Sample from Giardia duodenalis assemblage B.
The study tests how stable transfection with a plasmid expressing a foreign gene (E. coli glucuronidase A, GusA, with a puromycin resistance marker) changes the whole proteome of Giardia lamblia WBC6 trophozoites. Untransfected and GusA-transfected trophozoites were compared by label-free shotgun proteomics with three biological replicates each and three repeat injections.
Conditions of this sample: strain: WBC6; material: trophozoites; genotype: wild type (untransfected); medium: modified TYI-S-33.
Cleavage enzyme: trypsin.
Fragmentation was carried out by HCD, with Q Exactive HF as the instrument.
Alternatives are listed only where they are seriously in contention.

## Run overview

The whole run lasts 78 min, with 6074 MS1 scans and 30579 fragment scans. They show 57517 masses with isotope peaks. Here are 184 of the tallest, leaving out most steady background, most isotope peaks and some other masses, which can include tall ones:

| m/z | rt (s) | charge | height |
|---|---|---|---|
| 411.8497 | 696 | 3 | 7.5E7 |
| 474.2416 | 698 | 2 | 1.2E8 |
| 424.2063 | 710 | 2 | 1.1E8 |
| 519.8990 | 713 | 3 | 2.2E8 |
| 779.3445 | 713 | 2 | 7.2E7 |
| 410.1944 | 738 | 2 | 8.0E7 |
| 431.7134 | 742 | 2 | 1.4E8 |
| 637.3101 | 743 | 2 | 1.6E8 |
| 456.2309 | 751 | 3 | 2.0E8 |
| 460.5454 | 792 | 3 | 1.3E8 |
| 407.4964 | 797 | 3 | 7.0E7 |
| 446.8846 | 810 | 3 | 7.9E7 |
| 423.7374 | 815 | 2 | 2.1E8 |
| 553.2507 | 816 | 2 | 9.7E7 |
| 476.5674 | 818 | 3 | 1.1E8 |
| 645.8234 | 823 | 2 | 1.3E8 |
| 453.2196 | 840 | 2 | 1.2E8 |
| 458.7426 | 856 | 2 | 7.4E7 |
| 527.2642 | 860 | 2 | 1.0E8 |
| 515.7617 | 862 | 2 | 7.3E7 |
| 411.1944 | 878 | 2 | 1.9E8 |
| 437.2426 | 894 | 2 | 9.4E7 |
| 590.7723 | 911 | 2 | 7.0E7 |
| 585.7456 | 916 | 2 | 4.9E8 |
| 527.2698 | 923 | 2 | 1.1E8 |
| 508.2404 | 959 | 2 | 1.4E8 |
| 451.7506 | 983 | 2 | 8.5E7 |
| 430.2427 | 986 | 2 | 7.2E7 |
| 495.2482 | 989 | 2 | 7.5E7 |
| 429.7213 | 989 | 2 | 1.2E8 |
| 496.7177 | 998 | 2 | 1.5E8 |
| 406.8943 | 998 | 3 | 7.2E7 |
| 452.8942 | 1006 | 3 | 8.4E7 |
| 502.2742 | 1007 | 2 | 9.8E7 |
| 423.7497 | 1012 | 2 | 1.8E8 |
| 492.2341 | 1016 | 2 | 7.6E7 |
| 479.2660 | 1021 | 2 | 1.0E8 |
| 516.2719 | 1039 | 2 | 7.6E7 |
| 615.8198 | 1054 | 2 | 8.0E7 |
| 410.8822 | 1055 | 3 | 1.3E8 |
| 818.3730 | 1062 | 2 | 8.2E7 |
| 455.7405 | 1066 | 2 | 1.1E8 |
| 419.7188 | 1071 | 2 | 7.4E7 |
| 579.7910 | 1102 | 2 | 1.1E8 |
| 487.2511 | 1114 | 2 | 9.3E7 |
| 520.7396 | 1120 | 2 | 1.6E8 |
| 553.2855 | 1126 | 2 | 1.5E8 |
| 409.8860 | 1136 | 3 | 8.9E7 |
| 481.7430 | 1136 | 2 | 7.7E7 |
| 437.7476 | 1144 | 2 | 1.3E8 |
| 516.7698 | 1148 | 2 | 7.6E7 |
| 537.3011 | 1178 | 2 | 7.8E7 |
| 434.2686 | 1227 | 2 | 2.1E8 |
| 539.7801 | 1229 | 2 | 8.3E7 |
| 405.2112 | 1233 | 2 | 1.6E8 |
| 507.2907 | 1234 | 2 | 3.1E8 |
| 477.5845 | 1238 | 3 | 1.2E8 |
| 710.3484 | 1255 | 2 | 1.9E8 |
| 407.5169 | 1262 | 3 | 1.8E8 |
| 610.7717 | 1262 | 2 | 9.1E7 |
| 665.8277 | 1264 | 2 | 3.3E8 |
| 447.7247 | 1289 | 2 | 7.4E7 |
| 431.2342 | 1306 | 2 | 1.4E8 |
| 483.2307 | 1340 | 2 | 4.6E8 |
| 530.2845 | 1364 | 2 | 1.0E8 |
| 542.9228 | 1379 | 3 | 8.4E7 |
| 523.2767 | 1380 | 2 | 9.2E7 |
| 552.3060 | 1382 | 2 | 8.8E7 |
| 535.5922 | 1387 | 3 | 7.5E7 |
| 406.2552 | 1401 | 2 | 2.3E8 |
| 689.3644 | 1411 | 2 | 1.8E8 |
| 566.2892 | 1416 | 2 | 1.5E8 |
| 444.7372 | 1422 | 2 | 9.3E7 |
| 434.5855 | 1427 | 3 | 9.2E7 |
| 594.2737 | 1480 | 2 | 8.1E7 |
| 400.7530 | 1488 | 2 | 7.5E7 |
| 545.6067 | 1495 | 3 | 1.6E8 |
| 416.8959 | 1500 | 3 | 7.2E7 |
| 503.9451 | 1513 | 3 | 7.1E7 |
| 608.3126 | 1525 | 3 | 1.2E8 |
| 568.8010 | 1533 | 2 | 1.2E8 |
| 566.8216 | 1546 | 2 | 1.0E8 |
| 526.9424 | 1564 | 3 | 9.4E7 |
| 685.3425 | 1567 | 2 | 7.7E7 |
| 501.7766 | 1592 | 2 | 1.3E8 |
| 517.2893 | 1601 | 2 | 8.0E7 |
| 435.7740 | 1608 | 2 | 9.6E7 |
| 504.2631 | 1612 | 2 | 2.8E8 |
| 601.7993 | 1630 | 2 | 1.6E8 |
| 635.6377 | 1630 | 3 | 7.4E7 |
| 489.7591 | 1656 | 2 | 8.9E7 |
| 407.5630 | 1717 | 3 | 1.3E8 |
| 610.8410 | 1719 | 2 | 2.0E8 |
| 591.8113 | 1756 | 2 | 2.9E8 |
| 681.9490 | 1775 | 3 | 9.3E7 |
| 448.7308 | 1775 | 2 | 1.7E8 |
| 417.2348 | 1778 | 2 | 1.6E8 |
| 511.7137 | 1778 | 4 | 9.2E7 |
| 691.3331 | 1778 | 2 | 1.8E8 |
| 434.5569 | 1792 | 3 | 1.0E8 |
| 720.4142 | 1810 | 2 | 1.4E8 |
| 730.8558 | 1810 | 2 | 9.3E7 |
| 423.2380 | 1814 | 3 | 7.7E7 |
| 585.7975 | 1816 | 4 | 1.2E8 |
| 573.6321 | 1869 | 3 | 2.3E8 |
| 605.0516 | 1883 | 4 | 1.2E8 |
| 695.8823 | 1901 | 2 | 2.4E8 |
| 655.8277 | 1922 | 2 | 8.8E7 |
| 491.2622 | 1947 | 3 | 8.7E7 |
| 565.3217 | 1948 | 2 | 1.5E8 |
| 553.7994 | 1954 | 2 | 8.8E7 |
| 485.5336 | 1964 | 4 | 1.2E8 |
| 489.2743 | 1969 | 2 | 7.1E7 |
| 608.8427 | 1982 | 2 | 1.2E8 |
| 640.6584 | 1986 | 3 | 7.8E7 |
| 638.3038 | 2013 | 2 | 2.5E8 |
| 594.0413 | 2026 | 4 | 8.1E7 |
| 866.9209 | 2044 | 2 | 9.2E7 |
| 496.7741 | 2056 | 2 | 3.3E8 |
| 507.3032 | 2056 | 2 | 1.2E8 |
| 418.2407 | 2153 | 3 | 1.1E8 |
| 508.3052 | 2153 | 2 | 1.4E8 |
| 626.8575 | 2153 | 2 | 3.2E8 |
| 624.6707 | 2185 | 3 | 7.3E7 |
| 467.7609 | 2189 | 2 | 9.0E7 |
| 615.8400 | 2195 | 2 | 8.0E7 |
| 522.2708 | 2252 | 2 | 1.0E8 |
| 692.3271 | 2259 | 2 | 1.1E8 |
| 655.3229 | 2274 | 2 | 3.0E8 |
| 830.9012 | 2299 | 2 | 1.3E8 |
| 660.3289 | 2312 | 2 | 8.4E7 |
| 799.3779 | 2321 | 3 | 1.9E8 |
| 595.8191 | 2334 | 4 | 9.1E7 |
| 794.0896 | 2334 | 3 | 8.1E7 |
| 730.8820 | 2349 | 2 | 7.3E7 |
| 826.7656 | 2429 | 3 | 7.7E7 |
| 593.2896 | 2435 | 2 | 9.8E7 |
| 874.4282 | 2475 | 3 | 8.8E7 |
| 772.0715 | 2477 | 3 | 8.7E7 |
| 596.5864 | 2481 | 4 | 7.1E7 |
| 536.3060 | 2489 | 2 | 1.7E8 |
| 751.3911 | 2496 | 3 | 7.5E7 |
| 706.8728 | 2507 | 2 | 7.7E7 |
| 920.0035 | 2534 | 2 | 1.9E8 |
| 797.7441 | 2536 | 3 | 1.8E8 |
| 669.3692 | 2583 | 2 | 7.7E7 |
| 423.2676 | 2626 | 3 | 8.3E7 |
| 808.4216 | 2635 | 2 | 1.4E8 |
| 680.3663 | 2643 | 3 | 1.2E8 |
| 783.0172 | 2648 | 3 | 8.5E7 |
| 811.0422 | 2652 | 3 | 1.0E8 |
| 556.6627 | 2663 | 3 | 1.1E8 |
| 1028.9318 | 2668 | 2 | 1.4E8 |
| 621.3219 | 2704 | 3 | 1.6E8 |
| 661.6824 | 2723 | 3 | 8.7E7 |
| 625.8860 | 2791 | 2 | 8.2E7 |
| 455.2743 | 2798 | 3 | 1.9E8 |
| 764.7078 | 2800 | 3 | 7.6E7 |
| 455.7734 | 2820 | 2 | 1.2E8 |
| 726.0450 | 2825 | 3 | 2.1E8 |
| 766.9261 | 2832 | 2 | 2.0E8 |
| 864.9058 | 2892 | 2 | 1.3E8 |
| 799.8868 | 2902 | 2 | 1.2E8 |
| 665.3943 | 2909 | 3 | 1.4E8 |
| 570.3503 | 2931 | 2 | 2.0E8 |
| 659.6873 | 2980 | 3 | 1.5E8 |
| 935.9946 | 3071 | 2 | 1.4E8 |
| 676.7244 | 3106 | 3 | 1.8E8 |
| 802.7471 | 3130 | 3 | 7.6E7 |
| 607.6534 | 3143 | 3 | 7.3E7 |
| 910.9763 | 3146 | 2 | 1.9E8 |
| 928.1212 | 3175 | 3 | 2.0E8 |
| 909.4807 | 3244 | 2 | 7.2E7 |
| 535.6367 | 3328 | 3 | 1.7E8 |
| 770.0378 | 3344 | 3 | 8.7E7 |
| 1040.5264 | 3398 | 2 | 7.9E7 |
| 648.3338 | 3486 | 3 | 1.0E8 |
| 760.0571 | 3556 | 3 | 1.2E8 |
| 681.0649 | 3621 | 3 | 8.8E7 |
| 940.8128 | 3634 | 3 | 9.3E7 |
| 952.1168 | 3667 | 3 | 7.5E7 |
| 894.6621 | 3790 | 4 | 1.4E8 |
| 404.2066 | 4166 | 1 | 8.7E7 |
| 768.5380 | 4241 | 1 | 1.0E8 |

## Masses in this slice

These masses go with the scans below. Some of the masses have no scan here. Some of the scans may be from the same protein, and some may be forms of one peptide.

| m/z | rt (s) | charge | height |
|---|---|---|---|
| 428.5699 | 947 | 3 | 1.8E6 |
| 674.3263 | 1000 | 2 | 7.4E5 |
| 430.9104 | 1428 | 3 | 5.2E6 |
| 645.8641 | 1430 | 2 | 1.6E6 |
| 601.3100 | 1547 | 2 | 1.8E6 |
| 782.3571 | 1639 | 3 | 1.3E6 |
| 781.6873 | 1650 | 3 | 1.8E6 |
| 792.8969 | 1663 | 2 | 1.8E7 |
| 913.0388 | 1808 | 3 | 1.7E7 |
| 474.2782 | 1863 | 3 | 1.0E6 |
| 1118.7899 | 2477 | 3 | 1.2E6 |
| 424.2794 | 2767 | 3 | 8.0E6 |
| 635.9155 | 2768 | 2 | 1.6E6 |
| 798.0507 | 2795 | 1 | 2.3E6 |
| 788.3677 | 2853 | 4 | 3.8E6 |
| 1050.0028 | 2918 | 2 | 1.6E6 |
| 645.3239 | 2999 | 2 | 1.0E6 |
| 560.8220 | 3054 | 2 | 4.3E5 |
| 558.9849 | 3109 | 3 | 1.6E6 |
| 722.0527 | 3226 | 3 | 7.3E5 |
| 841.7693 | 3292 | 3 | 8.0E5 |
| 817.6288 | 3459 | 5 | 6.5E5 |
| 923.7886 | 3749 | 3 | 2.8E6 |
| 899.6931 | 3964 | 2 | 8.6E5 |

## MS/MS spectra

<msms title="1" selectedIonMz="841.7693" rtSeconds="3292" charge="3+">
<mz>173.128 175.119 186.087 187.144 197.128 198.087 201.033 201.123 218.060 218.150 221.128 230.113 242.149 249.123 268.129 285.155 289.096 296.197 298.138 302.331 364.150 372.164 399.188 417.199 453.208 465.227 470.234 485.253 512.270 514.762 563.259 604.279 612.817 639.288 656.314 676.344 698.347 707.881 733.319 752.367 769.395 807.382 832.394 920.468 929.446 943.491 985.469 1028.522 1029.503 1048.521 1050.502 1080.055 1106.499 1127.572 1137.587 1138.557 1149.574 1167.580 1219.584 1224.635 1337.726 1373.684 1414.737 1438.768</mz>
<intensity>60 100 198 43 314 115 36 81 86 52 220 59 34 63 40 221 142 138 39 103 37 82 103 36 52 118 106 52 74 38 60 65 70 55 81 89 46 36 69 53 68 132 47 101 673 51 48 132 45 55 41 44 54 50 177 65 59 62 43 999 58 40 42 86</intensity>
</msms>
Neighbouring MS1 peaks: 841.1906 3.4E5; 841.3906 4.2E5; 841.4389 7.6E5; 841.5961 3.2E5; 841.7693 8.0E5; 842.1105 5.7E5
Peptide: NAVNAWITDVTIPVVPVEYHER at M+1
Est. probability: 0.99
From: Protein Translation Initiation Factor 5 (IF-5) (QR46_4299, A0A132NNR7)
Fragment ions: 173.13 internal VT-CO | 175.12 y1 | 186.09 b2 | 197.13 internal PV | 201.12 internal VT | 268.13 b3-NH3 | 285.16 b3 | 296.20 internal PVV | 372.16 internal NAW | 417.20 internal TDVT | 453.21 b5-NH3 | 465.23 y7^2 | 470.23 b5 | 485.25 internal NAWI | 514.76 y8^2 | 604.28 y4 | 612.82 y10^2 | 639.29 b6-NH3 | 656.31 b6 | 733.32 y5 | 752.37 b7-NH3 | 769.40 b7 | 832.39 y6 | 929.45 y7 | 985.47 b9 | 1028.52 y8 | 1127.57 y9 | 1167.58 b11-H2O | 1224.64 y10 | 1337.73 y11 | 1438.77 y12

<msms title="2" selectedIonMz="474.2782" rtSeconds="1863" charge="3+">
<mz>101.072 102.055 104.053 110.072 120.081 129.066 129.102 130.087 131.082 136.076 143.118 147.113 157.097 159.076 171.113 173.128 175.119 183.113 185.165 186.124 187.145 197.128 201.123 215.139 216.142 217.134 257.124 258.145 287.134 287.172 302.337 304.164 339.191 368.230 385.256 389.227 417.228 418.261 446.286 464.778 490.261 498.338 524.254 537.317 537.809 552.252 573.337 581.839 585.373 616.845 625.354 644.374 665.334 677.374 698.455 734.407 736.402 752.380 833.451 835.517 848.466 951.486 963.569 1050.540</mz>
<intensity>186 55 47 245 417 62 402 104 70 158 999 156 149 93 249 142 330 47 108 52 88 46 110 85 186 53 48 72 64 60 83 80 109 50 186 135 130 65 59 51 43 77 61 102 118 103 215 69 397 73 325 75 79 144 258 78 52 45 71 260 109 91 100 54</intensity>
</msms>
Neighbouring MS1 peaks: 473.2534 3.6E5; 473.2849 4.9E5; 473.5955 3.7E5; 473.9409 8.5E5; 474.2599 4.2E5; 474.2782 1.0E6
Peptide: AVSAQQHISLPLR at M+1
Est. probability: 0.90
Fragment ions: 101.07 imm(Q) | 110.07 imm(H) | 131.08 internal SA-CO | 143.12 a2 | 159.08 internal SA | 171.11 b2 | 173.13 internal IS-CO | 175.12 y1 | 183.11 internal IS-H2O | 201.12 internal IS | 257.12 internal QQ | 258.15 b3 | 287.13 internal SAQ | 368.23 y3-NH3 | 385.26 y3 | 418.26 y7^2 | 498.34 y4 | 537.32 y9-H2O^2 | 537.81 y9-NH3^2 | 581.84 y10^2 | 585.37 y5 | 616.85 y11-NH3^2 | 625.35 y11^2 | 698.46 y6 | 835.52 y7 | 963.57 y8

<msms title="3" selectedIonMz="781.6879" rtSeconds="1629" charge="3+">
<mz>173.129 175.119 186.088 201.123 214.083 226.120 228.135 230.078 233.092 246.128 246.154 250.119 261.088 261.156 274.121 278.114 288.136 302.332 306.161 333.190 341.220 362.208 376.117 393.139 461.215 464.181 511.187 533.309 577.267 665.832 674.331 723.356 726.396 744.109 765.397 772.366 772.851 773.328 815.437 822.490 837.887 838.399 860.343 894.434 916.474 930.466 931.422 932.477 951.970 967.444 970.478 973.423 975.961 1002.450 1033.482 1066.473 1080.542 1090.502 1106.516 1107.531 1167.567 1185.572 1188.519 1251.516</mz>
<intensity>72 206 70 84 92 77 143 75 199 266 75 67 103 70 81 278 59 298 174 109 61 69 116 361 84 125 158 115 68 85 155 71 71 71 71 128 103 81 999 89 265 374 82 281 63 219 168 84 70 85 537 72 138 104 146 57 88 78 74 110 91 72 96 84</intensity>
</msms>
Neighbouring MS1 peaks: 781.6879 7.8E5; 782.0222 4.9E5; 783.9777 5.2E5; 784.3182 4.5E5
Peptide: YNDYLNDDASNKDPGQSIASR
Est. probability: 0.99
From: Phospholipase B-like (QR46_0650, A0A132NZ37)
Fragment ions: 173.13 internal SI-CO | 175.12 y1 | 186.09 internal GQ | 201.12 internal SI | 228.14 internal LN | 230.08 internal ND | 250.12 a2 | 261.09 b2-NH3 | 278.11 b2 | 333.19 y3 | 376.12 b3-NH3 | 393.14 b3 | 533.31 y5 | 665.83 y13^2 | 723.36 y14^2 | 772.37 y15-NH3^2 | 815.44 y8 | 837.89 y16^2 | 894.43 y17^2 | 930.47 y9 | 967.44 y18-NH3^2 | 975.96 y18^2 | 1033.48 y19^2 | 1090.50 y20^2

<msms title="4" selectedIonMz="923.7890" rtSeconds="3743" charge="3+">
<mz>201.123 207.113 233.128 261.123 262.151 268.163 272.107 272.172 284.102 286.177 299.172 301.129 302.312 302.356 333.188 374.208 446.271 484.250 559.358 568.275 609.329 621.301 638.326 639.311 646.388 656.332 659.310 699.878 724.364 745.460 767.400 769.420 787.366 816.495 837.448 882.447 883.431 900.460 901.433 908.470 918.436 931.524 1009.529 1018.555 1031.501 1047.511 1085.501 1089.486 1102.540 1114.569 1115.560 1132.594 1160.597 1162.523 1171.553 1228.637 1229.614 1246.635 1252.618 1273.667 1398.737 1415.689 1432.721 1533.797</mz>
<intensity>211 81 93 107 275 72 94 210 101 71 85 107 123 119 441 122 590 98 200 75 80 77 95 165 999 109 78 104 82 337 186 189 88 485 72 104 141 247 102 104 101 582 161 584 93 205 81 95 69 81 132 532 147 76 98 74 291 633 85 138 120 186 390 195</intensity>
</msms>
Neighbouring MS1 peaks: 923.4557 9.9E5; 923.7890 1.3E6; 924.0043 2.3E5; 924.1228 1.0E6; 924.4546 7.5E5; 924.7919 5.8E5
Peptide: LANGQTALMMASFWNNSDAVSILASR at M+1
Est. probability: 0.90
Fragment ions: 201.12 internal SI | 262.15 y2 | 286.18 internal TAL | 299.17 b3 | 301.13 internal WN | 333.19 y3 | 446.27 y4 | 484.25 b5 | 559.36 y5 | 568.28 b6-NH3 | 638.33 b7-H2O | 639.31 b7-NH3 | 646.39 y6 | 656.33 b7 | 745.46 y7 | 769.42 b8 | 816.50 y8 | 882.45 b9-H2O | 883.43 b9-NH3 | 900.46 b9 | 931.52 y9 | 1018.56 y10 | 1031.50 b10 | 1085.50 b11-NH3 | 1102.54 b11 | 1115.56 y11-NH3 | 1132.59 y11 | 1171.55 b12-H2O | 1228.64 y12-H2O | 1229.61 y12-NH3 | 1246.64 y12 | 1415.69 y13-NH3 | 1432.72 y13

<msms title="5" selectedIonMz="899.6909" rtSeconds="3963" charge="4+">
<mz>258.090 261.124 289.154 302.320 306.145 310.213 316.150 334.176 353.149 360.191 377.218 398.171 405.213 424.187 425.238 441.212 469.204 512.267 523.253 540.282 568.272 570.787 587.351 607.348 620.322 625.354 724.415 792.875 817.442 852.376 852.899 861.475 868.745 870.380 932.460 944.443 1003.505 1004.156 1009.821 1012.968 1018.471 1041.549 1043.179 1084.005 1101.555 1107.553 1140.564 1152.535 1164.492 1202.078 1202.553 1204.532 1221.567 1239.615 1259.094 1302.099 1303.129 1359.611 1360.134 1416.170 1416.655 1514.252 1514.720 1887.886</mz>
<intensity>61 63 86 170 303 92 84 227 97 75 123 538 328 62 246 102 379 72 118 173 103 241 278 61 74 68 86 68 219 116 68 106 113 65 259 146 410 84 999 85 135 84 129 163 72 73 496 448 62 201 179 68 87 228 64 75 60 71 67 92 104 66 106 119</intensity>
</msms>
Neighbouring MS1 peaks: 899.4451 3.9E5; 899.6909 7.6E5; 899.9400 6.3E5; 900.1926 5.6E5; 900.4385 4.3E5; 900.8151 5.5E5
Peptide: YAYAVPVLDSLVHMDNFFC(cam)IVHADTEPTLTR at M+1
Est. probability: 0.98
Fragment ions: 306.15 internal AYA | 310.21 internal PVL | 316.15 internal LDS | 334.18 internal YAV | 398.17 b3 | 405.21 internal AYAV | 425.24 internal PVLD | 441.21 a4 | 469.20 b4 | 540.28 a5 | 568.27 b5 | 570.79 y10^2 | 587.35 y5 | 620.32 y11^2 | 625.35 internal PVLDSL | 817.44 y7 | 932.46 y8 | 944.44 y24^3 | 1003.51 y9 | 1009.82 y26^3 | 1018.47 y17^2 | 1084.01 y18^2 | 1140.56 y10 | 1152.54 y19^2 | 1202.08 y20^2 | 1239.62 y11 | 1302.10 y22^2 | 1359.61 y23^2 | 1416.17 y24^2 | 1514.25 y26^2

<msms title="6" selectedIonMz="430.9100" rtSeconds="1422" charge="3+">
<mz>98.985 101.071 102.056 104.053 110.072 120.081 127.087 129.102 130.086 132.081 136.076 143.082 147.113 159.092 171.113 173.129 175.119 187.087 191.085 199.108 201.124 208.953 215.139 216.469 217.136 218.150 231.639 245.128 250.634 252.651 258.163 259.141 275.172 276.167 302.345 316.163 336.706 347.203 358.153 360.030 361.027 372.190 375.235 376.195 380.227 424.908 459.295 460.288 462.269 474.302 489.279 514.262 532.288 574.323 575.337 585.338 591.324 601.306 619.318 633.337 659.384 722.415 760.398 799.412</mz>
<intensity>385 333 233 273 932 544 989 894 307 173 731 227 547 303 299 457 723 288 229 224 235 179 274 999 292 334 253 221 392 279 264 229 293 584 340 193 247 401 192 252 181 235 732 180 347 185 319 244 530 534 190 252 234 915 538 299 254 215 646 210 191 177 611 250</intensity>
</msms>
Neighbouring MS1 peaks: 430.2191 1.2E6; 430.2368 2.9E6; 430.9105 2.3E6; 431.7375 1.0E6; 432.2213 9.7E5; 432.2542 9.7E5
Peptide: FREVSPTVVTR
Est. probability: 0.99
Fragment ions: 102.06 imm(E) | 120.08 imm(F) | 175.12 y1 | 259.14 y2-NH3 | 276.17 y2 | 336.71 y6^2 | 375.24 y3 | 424.91 parent-H2O^3 | 474.30 y4 | 532.29 b4 | 591.32 a5 | 601.31 b5-H2O | 619.32 b5 | 799.41 b7-H2O

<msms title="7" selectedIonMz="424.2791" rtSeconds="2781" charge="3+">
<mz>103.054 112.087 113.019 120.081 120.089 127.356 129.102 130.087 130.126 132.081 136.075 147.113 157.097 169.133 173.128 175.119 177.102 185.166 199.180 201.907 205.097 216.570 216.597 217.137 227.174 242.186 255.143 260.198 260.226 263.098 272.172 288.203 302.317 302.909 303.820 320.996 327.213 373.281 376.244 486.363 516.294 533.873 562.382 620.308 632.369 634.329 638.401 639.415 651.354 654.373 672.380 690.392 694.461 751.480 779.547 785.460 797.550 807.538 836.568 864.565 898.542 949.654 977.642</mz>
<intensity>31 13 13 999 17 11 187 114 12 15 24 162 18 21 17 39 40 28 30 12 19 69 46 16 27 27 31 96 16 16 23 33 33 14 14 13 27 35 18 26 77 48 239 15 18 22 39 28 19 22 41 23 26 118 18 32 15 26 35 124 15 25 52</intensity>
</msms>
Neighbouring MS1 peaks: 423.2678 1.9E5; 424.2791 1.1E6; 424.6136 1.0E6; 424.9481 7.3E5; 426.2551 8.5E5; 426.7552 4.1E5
Peptide: FGLRPTILLLK
Est. probability: 0.99
Fragment ions: 112.09 imm(R-NH3) | 120.08 imm(F) | 129.10 y1-H2O | 130.09 y1-NH3 | 147.11 y1 | 177.10 a2 | 199.18 internal IL-CO | 205.10 b2 | 227.17 internal IL | 242.19 y2-H2O | 260.20 y2 | 327.21 internal GLR | 373.28 y3 | 486.36 y4 | 533.87 y9^2 | 562.38 y10^2 | 654.37 b6-H2O | 672.38 b6 | 779.55 y7-H2O | 785.46 b7 | 797.55 y7 | 898.54 b8

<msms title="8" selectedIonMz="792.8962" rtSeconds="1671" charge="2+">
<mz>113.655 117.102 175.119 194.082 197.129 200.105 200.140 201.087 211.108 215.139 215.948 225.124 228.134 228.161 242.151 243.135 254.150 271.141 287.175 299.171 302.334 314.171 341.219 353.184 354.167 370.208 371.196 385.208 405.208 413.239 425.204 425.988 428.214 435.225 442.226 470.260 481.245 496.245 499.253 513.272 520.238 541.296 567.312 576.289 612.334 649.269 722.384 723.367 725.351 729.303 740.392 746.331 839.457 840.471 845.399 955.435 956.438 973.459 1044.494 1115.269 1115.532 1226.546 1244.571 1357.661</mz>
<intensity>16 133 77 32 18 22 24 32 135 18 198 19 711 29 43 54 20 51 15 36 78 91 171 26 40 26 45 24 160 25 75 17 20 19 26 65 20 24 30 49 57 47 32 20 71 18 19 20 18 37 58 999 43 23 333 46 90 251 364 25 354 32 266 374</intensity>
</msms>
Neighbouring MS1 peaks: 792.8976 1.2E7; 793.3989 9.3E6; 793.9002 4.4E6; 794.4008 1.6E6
Peptide: VQLEAAQVPEDTER
Est. probability: 0.99
Fragment ions: 175.12 y1 | 197.13 internal VP | 200.11 internal AQ | 200.14 a2 | 201.09 internal EA | 211.11 b2-NH3 | 215.14 internal LE-CO | 225.12 internal LE-H2O | 228.13 b2 | 242.15 internal QL | 243.14 internal LE | 271.14 internal AAQ | 299.17 internal AQV | 314.17 internal LEA | 341.22 b3 | 370.21 internal AAQV | 385.21 internal LEAA | 405.21 y3 | 442.23 internal QLEA | 470.26 b4 | 520.24 y4 | 541.30 b5 | 612.33 b6 | 722.38 b7-H2O | 723.37 b7-NH3 | 729.30 y6-NH3 | 740.39 b7 | 746.33 y6 | 839.46 b8 | 845.40 y7 | 956.44 y8-NH3 | 973.46 y8 | 1044.49 y9 | 1115.53 y10 | 1244.57 y11 | 1357.66 y12

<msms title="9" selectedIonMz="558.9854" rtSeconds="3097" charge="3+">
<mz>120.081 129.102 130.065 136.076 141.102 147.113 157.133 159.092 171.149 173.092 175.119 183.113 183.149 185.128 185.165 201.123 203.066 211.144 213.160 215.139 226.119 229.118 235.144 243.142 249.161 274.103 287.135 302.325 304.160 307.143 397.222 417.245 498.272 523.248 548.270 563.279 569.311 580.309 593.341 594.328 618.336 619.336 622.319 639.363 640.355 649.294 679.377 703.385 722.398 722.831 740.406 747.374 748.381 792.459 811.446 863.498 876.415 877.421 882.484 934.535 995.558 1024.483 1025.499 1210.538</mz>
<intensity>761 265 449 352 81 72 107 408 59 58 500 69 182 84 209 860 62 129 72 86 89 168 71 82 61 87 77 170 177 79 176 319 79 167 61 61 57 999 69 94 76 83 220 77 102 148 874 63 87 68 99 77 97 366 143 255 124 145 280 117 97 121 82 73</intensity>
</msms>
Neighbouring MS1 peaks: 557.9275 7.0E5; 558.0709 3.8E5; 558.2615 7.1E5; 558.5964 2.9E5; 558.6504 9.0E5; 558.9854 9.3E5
Peptide: NKPLWTAALVYIER at M+1
Est. probability: 0.99
Fragment ions: 136.08 imm(Y) | 157.13 internal AL-CO | 159.09 imm(W) | 173.09 internal TA | 175.12 y1 | 183.15 internal PL-CO | 185.13 internal AL | 185.17 internal LV-CO | 211.14 internal PL | 213.16 internal LV | 226.12 b2-NH3 | 243.14 b2 | 287.14 y2-NH3 | 304.16 y2 | 397.22 b7-H2O^2 | 417.25 y3 | 498.27 internal PLWT | 563.28 y4-NH3 | 569.31 internal PLWTA | 580.31 y4 | 639.36 b5 | 679.38 y5 | 722.40 b6-H2O | 740.41 b6 | 792.46 y6 | 811.45 b7 | 863.50 y7 | 882.48 b8 | 934.54 y8 | 995.56 b9

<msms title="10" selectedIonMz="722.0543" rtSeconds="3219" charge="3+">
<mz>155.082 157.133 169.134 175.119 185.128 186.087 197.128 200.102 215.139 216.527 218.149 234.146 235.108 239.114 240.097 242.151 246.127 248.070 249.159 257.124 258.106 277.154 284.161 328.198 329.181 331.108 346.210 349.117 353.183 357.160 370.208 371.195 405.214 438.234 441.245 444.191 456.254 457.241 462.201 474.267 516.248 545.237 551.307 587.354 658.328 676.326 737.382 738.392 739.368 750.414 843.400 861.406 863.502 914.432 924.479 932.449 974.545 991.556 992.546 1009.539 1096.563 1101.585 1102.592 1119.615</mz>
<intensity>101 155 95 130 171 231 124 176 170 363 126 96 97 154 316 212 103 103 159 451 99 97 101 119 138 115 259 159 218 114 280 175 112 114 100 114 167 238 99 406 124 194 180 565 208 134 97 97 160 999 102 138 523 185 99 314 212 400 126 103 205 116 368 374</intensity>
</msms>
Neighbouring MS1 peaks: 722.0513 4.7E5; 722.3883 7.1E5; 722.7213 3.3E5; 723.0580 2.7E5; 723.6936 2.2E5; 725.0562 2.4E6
Peptide: TSC(cam)LTLGQAIQQLYIQQAK
Est. probability: 0.99
Fragment ions: 157.13 internal AI-CO | 185.13 internal AI | 186.09 internal GQ | 197.13 internal LT-H2O | 200.10 internal QA | 215.14 internal LT | 218.15 y2 | 242.15 internal IQ | 248.07 internal SC(cam) | 249.16 internal LY-CO | 257.12 internal QQ | 277.15 internal LY | 328.20 y3-H2O | 329.18 y3-NH3 | 331.11 b3-H2O | 346.21 y3 | 349.12 b3 | 370.21 internal IQQ | 405.21 internal QLY | 441.25 internal QAIQ | 444.19 b4-H2O | 456.25 y4-H2O | 457.24 y4-NH3 | 462.20 b4 | 474.27 y4 | 545.24 b5-H2O | 587.35 y5 | 658.33 b6-H2O | 676.33 b6 | 750.41 y6 | 843.40 b8-H2O | 861.41 b8 | 863.50 y7 | 914.43 b9-H2O | 932.45 b9 | 991.56 y8 | 1102.59 y9-NH3 | 1119.62 y9

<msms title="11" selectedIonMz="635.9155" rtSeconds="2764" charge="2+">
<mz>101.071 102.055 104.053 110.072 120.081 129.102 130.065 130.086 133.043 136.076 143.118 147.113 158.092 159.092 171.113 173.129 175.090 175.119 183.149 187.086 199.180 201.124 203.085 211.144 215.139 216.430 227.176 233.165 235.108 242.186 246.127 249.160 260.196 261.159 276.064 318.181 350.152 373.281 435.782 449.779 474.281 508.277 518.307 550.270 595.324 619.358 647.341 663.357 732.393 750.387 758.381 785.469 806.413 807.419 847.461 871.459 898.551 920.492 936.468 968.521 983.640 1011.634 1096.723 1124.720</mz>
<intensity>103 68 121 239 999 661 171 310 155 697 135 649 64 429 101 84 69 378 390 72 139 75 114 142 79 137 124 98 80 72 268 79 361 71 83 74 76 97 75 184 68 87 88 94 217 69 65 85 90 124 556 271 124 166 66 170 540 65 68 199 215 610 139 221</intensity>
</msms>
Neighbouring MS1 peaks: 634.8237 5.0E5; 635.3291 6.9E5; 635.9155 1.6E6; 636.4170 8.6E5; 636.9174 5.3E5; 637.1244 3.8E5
The same neutral mass as scan 7, at another charge and at about the same time. Shared peaks include that scan's b7, b8, y1, y2 and y3.
Peptide: FGLRPTILLLK
Est. probability: 0.99
Fragment ions: 120.08 imm(F) | 129.10 y1-H2O | 130.09 y1-NH3 | 147.11 y1 | 187.09 b2-H2O | 242.19 y2-H2O | 260.20 y2 | 318.18 b3 | 373.28 y3 | 449.78 b8^2 | 474.28 b4 | 785.47 b7 | 898.55 b8 | 983.64 a9 | 1011.63 b9 | 1096.72 a10 | 1124.72 b10

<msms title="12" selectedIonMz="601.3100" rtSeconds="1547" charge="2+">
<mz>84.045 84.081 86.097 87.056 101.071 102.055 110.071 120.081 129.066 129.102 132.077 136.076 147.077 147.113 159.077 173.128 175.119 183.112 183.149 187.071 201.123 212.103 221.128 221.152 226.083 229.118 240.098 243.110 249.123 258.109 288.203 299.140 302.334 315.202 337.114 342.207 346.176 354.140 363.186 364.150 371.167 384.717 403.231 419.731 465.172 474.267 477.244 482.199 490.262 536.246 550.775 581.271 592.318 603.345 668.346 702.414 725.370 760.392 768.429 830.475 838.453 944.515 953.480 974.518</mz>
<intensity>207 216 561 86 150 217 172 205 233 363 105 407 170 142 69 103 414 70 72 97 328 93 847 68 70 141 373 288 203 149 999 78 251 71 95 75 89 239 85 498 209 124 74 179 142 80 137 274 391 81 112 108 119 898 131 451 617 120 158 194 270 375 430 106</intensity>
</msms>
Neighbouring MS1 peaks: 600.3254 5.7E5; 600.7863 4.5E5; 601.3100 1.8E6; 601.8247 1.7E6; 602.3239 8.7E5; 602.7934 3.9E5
Peptide: EQNQVISDLR
Est. probability: 0.99
Fragment ions: 84.05 imm(E-H2O) | 86.10 imm(L/I) | 87.06 imm(N) | 101.07 imm(Q) | 102.06 a1 | 175.12 y1 | 240.10 b2-H2O | 258.11 b2 | 288.20 y2 | 354.14 b3-H2O | 371.17 internal QNQ | 403.23 y3 | 482.20 b4-H2O | 490.26 y4 | 581.27 b5-H2O | 603.35 y5 | 702.41 y6 | 830.48 y7 | 944.52 y8

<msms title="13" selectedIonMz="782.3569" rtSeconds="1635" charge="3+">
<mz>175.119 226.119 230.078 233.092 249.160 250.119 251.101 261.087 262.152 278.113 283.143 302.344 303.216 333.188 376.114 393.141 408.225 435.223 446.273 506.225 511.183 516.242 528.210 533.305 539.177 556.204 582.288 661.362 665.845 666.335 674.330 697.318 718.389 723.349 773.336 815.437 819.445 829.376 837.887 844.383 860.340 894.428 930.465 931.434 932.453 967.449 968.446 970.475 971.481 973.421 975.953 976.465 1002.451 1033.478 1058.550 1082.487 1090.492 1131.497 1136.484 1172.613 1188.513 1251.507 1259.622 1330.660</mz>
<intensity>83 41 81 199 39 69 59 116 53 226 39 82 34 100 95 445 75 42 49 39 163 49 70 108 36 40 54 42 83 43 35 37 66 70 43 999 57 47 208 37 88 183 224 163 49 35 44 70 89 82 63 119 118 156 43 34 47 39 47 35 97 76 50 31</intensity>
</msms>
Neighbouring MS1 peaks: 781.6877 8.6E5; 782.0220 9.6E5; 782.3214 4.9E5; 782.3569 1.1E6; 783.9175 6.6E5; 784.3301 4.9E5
Peptide: YNDYLNDDASNKDPGQSIASR at M+2
Est. probability: 0.99
From: Phospholipase B-like (QR46_0650, A0A132NZ37)
Fragment ions: 175.12 y1 | 230.08 internal ND | 250.12 a2 | 261.09 b2-NH3 | 262.15 y2 | 278.11 b2 | 283.14 internal PGQ | 333.19 y3 | 376.11 b3-NH3 | 393.14 b3 | 408.23 y8^2 | 446.27 y4 | 506.23 internal NDYL | 528.21 a4 | 533.31 y5 | 539.18 b4-NH3 | 556.20 b4 | 661.36 y6 | 665.85 y13^2 | 718.39 y7 | 723.35 y14^2 | 815.44 y8 | 829.38 y16-NH3^2 | 837.89 y16^2 | 894.43 y17^2 | 930.47 y9 | 967.45 y18-NH3^2 | 975.95 y18^2 | 1033.48 y19^2 | 1058.55 y10 | 1090.49 y20^2 | 1172.61 y11 | 1259.62 y12 | 1330.66 y13

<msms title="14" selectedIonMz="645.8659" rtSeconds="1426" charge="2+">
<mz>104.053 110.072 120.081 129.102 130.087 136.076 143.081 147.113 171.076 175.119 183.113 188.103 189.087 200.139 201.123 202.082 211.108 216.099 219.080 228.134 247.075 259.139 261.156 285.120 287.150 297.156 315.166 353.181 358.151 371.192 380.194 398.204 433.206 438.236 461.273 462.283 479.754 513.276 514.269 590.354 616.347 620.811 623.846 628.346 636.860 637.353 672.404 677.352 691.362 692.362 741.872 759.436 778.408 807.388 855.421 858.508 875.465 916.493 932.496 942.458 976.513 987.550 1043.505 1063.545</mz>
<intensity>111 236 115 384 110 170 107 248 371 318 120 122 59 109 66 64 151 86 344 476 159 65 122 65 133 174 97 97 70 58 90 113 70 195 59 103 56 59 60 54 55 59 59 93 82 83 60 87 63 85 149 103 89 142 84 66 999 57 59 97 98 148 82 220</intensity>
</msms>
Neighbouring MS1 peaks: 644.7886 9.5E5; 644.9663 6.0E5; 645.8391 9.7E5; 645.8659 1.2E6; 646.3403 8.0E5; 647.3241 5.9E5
Peptide: FREVSPTVVTR
Est. probability: 0.90
Fragment ions: 120.08 imm(F) | 175.12 y1 | 259.14 y2-NH3 | 287.15 b2-NH3 | 636.86 parent-H2O^2 | 637.35 parent-NH3^2 | 672.40 y6 | 759.44 y7 | 858.51 y8 | 916.49 b8 | 987.55 y9
Looks chimeric with: INSTPGMQTTLK (2+, m/z 645.84): 147.11 y1 | 228.13 b2 | 315.17 b3 | 590.35 y5 | 875.47 y8 | 976.51 y9 | 1063.55 y10

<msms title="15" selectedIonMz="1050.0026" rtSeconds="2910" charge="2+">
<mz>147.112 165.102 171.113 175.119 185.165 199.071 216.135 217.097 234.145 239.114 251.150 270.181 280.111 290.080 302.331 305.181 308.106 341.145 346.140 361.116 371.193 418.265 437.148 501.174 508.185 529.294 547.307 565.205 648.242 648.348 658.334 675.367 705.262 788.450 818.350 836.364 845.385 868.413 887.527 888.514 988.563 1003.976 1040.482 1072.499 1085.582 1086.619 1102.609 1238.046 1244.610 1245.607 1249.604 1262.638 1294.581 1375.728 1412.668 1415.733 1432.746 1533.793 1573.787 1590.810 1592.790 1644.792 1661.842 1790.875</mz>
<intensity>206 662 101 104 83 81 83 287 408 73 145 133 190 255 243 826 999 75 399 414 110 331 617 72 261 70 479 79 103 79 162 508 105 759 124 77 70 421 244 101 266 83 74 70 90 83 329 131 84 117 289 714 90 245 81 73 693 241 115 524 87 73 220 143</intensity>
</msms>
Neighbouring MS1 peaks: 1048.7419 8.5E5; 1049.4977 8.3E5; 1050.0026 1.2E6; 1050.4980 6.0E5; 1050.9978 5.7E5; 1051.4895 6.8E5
Peptide: FC(cam)EAGTGLC(cam)NTVLQEIASK at M+1
Est. probability: 0.99
Fragment ions: 147.11 y1 | 171.11 internal GL | 216.14 y2-H2O | 234.15 y2 | 280.11 a2 | 290.08 internal C(cam)E | 305.18 y3 | 308.11 b2 | 361.12 internal C(cam)EA | 371.19 internal LQE | 418.27 y4 | 437.15 b3 | 508.19 b4 | 529.29 y5-H2O | 547.31 y5 | 565.21 b5 | 648.24 b6-H2O | 658.33 y6-NH3 | 675.37 y6 | 705.26 b7-H2O | 788.45 y7 | 818.35 b8-H2O | 836.36 b8 | 887.53 y8 | 988.56 y9 | 1040.48 parent-H2O^2 | 1085.58 y10-NH3 | 1102.61 y10 | 1245.61 y11-NH3 | 1262.64 y11 | 1375.73 y12 | 1432.75 y13 | 1533.79 y14 | 1573.79 y15-NH3 | 1590.81 y15 | 1661.84 y16 | 1790.88 y17

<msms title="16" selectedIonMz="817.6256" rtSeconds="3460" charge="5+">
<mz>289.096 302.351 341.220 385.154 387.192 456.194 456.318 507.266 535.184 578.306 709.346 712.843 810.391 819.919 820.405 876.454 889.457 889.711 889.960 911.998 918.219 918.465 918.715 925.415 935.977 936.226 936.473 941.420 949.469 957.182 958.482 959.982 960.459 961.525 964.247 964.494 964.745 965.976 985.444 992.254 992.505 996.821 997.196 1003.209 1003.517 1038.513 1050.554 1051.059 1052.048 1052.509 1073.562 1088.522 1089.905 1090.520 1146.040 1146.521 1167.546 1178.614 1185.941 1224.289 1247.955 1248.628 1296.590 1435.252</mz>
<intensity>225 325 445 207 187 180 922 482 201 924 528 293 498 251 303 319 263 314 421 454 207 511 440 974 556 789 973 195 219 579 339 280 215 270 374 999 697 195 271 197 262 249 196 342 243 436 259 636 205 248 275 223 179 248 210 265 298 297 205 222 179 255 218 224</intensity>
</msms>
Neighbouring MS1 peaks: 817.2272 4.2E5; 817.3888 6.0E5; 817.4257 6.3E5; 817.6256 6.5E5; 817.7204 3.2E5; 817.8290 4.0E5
Peptide: VQIADGC(cam)AFIHPSPLDTISHVALDEERELNPSIPVLK at M+3
Est. probability: 0.55
Fragment ions: 341.22 b3 | 456.32 y4 | 912.00 y16^2 | 957.18 y26^3 | 959.98 b18-NH3^2 | 961.53 y17^2 | 1073.56 y19^2 | 1435.25 y26^2

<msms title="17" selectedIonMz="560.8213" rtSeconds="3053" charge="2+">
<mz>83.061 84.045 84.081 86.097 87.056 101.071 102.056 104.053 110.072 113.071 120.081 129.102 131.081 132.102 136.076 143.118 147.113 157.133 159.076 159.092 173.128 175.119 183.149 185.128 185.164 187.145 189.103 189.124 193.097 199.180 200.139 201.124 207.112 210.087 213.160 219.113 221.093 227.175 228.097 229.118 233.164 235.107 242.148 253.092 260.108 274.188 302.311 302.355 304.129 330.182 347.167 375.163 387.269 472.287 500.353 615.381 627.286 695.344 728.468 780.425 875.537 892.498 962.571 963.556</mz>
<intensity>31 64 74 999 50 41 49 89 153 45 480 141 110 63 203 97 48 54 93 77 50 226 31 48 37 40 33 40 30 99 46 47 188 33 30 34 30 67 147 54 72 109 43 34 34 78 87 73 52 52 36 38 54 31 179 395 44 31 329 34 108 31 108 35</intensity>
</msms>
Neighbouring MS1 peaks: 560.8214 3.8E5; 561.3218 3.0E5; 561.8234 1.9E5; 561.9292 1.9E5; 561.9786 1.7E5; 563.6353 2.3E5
Peptide: ASSFIDLLVR
Est. probability: 0.99
Fragment ions: 86.10 imm(L/I) | 120.08 imm(F) | 131.08 a2 | 159.08 b2 | 175.12 y1 | 185.16 internal LV-CO | 199.18 internal LL-CO | 201.12 internal ID-CO | 207.11 internal SF-CO | 213.16 internal LV | 227.18 internal LL | 228.10 b3-H2O | 229.12 internal ID | 235.11 internal SF | 274.19 y2 | 375.16 b4-H2O | 387.27 y3 | 500.35 y4 | 615.38 y5 | 728.47 y6 | 875.54 y7 | 962.57 y8

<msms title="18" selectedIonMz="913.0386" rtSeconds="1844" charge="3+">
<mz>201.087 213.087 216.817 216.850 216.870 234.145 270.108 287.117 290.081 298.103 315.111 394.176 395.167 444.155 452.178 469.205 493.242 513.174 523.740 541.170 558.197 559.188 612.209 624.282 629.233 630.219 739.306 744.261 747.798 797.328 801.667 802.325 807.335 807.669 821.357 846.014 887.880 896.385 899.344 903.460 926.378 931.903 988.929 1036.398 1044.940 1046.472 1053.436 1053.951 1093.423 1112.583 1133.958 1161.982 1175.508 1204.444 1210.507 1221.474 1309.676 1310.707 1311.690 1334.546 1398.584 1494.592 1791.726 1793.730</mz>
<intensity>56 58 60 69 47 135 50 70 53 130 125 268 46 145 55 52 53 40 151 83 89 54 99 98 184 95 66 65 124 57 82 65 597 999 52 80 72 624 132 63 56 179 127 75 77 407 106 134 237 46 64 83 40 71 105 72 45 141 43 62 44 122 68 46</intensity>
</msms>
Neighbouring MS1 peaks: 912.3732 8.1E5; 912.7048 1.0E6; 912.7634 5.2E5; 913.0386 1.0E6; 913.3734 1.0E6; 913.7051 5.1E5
Peptide: EADPGC(cam)ENAPTVC(cam)LQGHC(cam)DMVC(cam)SK at M+2
Est. probability: 0.99
Fragment ions: 201.09 b2 | 213.09 internal DP | 234.15 y2 | 270.11 internal DPG | 290.08 internal C(cam)E | 298.10 b3-H2O | 315.11 internal PGC(cam) | 394.18 y3 | 444.16 internal PGC(cam)E | 452.18 b5-H2O | 493.24 y4 | 558.20 internal PGC(cam)EN | 612.21 b6-H2O | 624.28 y5 | 629.23 internal PGC(cam)ENA | 630.22 b6 | 739.31 y6 | 747.80 y12^2 | 797.33 y13^2 | 807.34 y21^3 | 807.67 y21^3 M+1 | 887.88 y15-NH3^2 | 896.39 y15^2 | 899.34 y7 | 931.90 y16^2 | 988.93 y17^2 | 1036.40 y8 | 1044.94 y18-NH3^2 | 1053.44 y18^2 | 1093.42 y9 | 1161.98 y20^2 | 1204.44 y10-NH3 | 1210.51 y21^2 | 1221.47 y10 | 1334.55 y11 | 1494.59 y12

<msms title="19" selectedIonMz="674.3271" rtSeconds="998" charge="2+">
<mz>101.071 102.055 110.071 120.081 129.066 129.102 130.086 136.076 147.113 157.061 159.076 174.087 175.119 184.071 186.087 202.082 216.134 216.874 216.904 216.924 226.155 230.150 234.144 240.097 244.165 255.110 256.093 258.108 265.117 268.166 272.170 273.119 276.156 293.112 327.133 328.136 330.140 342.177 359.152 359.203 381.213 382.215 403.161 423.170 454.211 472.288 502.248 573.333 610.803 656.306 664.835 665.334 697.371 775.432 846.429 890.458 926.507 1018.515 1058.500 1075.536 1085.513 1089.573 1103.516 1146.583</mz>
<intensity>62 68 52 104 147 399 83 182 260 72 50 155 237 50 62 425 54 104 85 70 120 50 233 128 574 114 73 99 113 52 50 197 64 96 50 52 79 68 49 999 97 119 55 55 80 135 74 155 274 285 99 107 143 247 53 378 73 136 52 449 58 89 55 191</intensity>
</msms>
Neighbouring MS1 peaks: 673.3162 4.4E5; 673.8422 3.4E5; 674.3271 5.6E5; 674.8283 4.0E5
Peptide: NSAGQDTTTIPSR
Est. probability: 0.99
Fragment ions: 101.07 imm(Q) | 129.07 internal AG | 159.08 internal SA | 174.09 a2 | 175.12 y1 | 184.07 b2-H2O | 186.09 internal GQ | 202.08 b2 | 255.11 b3-H2O | 256.09 b3-NH3 | 273.12 b3 | 330.14 b4 | 342.18 y3-NH3 | 359.20 y3 | 472.29 y4 | 573.33 y5 | 775.43 y7 | 890.46 y8 | 1018.52 y9 | 1058.50 y10-NH3 | 1075.54 y10 | 1146.58 y11
Looks chimeric with: EQYTKPC(cam)PVPK (2+, m/z 673.84): 147.11 y1 | 244.17 y2 | 258.11 b2 | 697.37 y6 | 926.51 y8 | 1089.57 y9 | 1103.52 b9

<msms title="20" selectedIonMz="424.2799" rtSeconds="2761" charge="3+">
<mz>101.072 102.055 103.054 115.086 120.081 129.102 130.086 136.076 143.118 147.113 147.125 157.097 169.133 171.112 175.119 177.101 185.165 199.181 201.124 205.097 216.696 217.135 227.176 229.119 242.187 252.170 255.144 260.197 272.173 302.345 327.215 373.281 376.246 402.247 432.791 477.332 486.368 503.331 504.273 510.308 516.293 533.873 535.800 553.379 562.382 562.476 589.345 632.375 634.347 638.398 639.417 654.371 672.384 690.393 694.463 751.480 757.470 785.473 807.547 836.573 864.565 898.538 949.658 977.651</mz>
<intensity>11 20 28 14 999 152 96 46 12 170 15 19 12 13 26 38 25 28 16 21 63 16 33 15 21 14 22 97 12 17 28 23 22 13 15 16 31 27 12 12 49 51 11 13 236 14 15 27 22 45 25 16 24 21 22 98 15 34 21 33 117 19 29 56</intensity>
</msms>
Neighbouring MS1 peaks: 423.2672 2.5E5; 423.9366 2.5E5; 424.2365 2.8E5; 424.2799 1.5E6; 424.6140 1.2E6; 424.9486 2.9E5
Same neutral mass as scan 11, in a different charge state and at about the same time. Shared peaks include scan 11's b7, y1, y2 and y3.
Peptide: FGLRPTILLLK
Est. probability: 0.99
Fragment ions: 120.08 imm(F) | 129.10 y1-H2O | 130.09 y1-NH3 | 143.12 internal GL-CO | 147.11 y1 | 171.11 internal GL | 177.10 a2 | 199.18 internal IL-CO | 205.10 b2 | 227.18 internal IL | 242.19 y2-H2O | 260.20 y2 | 327.22 internal GLR | 373.28 y3 | 477.33 y8^2 | 486.37 y4 | 533.87 y9^2 | 553.38 y10-H2O^2 | 562.38 y10^2 | 654.37 b6-H2O | 672.38 b6 | 757.47 a7 | 785.47 b7

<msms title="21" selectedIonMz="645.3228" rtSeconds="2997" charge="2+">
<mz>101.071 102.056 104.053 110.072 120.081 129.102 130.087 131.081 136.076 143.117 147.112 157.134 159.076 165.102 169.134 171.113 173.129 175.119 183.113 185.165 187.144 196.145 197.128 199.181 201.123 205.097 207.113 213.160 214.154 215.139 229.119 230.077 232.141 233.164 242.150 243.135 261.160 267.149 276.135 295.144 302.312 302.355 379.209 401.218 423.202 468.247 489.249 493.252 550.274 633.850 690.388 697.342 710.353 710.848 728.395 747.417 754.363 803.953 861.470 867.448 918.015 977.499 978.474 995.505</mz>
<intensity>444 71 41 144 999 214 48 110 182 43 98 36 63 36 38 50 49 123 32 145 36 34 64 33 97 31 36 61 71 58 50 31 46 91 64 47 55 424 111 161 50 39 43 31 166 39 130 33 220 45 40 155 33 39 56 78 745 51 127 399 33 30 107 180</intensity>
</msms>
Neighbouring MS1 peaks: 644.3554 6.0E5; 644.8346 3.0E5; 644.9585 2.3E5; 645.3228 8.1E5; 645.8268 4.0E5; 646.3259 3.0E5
Peptide: FFQLGFGNFGR
Est. probability: 0.99
From: Protein Translation Initiation Factor 5 (IF-5) (QR46_4299, A0A132NNR7)
Fragment ions: 101.07 imm(Q) | 120.08 imm(F) | 143.12 internal LG-CO | 171.11 internal LG | 175.12 y1 | 205.10 internal GF | 214.15 internal QL-CO | 232.14 y2 | 242.15 internal QL | 267.15 a2 | 276.14 internal FQ | 295.14 b2 | 379.21 y3 | 423.20 b3 | 493.25 y4 | 550.27 y5 | 697.34 y6 | 754.36 y7 | 867.45 y8 | 978.47 y9-NH3 | 995.51 y9

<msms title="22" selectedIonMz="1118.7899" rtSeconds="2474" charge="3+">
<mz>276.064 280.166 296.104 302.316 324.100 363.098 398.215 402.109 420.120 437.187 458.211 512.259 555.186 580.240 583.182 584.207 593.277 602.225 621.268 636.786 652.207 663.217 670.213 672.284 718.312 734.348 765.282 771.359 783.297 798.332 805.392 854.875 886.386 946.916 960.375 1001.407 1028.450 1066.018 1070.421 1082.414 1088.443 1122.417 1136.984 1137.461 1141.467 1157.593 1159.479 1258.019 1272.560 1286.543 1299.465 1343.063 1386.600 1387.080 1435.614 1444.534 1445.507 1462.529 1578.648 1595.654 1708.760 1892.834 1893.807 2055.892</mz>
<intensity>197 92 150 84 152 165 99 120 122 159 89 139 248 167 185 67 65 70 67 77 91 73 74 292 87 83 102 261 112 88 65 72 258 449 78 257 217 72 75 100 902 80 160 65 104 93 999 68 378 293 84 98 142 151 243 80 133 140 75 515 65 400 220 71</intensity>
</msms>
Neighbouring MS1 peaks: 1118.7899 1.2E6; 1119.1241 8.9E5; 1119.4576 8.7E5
Peptide: C(cam)DSGYSLGNQGC(cam)YPSIC(cam)YLASDDVC(cam)NGHGK
Est. probability: 0.99
Fragment ions: 276.06 b2 | 296.10 internal C(cam)Y-CO | 324.10 internal C(cam)Y | 363.10 b3 | 398.22 y4 | 402.11 b4-H2O | 420.12 b4 | 437.19 internal IC(cam)Y | 512.26 y5 | 555.19 a5 | 580.24 y11^2 | 583.18 b5 | 621.27 internal PSIC(cam)Y | 636.79 y12^2 | 652.21 b6-H2O | 670.21 b6 | 672.28 y6 | 718.31 y13^2 | 765.28 b7-H2O | 771.36 y7 | 783.30 b7 | 798.33 y14^2 | 854.88 y15^2 | 886.39 y8 | 946.92 y17^2 | 1001.41 y9 | 1028.45 y18^2 | 1070.42 y10-H2O | 1082.41 b10 | 1088.44 y10 | 1122.42 b11-NH3 | 1136.98 y20^2 | 1141.47 y11-H2O | 1159.48 y11 | 1258.02 y22^2 | 1272.56 y12 | 1286.54 y23^2 | 1299.47 b12 | 1343.06 y24^2 | 1386.60 y25^2 | 1435.61 y13 | 1444.53 b13-H2O | 1445.51 b13-NH3 | 1462.53 b13 | 1578.65 y14-NH3 | 1595.65 y14 | 1708.76 y15 | 1892.83 y17 | 2055.89 y18

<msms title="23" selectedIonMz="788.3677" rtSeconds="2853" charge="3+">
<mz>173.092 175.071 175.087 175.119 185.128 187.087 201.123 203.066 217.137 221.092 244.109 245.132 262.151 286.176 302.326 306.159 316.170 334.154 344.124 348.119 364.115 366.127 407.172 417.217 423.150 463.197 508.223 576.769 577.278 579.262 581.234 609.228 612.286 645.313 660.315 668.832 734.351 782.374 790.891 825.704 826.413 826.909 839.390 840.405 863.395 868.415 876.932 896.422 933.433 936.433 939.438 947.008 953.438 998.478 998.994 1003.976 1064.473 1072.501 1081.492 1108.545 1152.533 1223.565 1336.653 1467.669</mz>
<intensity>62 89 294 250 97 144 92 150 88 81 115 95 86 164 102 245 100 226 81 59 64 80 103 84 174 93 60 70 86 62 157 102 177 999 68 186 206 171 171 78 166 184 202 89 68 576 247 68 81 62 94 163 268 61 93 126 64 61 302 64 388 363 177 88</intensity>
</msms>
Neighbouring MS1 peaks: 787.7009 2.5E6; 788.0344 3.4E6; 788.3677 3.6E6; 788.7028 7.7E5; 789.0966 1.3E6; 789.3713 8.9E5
Peptide: SDYGWTALMLAAQNGHPNC(cam)VR at M+2
Est. probability: 0.99
Fragment ions: 173.09 internal TA | 175.07 a2 | 175.12 y1 | 185.13 internal AL | 203.07 b2 | 217.14 internal LM-CO | 221.09 internal YG | 244.11 internal GW | 245.13 internal LM | 286.18 internal TAL | 316.17 internal ALM | 348.12 b3-H2O | 366.13 b3 | 407.17 internal YGW | 417.22 internal TALM | 423.15 b4 | 576.77 y10^2 | 581.23 a5 | 609.23 b5 | 612.29 y11^2 | 645.31 y5 | 660.32 y12-NH3^2 | 668.83 y12^2 | 734.35 y13^2 | 782.37 y6 | 790.89 y14^2 | 826.41 y15^2 | 826.91 y15^2 M+1 | 839.39 y7 | 868.42 y16-NH3^2 | 876.93 y16^2 | 953.44 y8 | 998.48 y18^2 | 1064.47 y9-NH3 | 1081.49 y9 | 1152.53 y10 | 1223.57 y11 | 1336.65 y12

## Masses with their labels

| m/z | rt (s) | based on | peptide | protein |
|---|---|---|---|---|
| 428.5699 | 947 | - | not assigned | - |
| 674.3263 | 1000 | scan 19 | NSAGQDTTTIPSR | - |
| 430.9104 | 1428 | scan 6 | FREVSPTVVTR | - |
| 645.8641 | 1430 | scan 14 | FREVSPTVVTR | - |
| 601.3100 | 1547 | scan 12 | EQNQVISDLR | - |
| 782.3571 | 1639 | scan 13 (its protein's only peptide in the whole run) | YNDYLNDDASNKDPGQSIASR at M+2 | Phospholipase B-like (A0A132NZ37) (rests on one peptide) |
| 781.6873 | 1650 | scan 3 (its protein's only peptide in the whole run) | YNDYLNDDASNKDPGQSIASR | Phospholipase B-like (A0A132NZ37) (rests on one peptide) |
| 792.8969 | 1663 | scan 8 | VQLEAAQVPEDTER | - |
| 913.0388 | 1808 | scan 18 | EADPGC(cam)ENAPTVC(cam)LQGHC(cam)DMVC(cam)SK at M+2 | - |
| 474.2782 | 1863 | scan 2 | AVSAQQHISLPLR at M+1 | - |
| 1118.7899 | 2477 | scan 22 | C(cam)DSGYSLGNQGC(cam)YPSIC(cam)YLASDDVC(cam)NGHGK | - |
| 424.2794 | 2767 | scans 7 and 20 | FGLRPTILLLK | - |
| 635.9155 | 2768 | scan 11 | FGLRPTILLLK | - |
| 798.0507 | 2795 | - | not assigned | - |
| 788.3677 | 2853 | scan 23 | SDYGWTALMLAAQNGHPNC(cam)VR at M+2 | - |
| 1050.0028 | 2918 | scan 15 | FC(cam)EAGTGLC(cam)NTVLQEIASK at M+1 | - |
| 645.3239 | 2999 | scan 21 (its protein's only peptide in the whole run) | FFQLGFGNFGR | Protein Translation Initiation Factor 5 (IF-5) (A0A132NNR7) (rests on one peptide) |
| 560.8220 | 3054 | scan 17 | ASSFIDLLVR | - |
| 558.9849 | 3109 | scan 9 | NKPLWTAALVYIER at M+1 | - |
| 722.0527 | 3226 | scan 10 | TSC(cam)LTLGQAIQQLYIQQAK | - |
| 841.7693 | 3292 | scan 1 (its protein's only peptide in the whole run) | NAVNAWITDVTIPVVPVEYHER at M+1 | Protein Translation Initiation Factor 5 (IF-5) (A0A132NNR7) (rests on one peptide) |
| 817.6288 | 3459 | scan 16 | VQIADGC(cam)AFIHPSPLDTISHVALDEERELNPSIPVLK at M+3 (uncertain) | - |
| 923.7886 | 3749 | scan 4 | LANGQTALMMASFWNNSDAVSILASR at M+1 | - |
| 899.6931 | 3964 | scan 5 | YAYAVPVLDSLVHMDNFFC(cam)IVHADTEPTLTR at M+1 | - |

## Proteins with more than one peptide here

- Scans 1 and 21: 2 peptides of Protein Translation Initiation Factor 5 (IF-5) (QR46_4299, A0A132NNR7). These scans cover residues 56-66 and 286-307 of its 337 residues.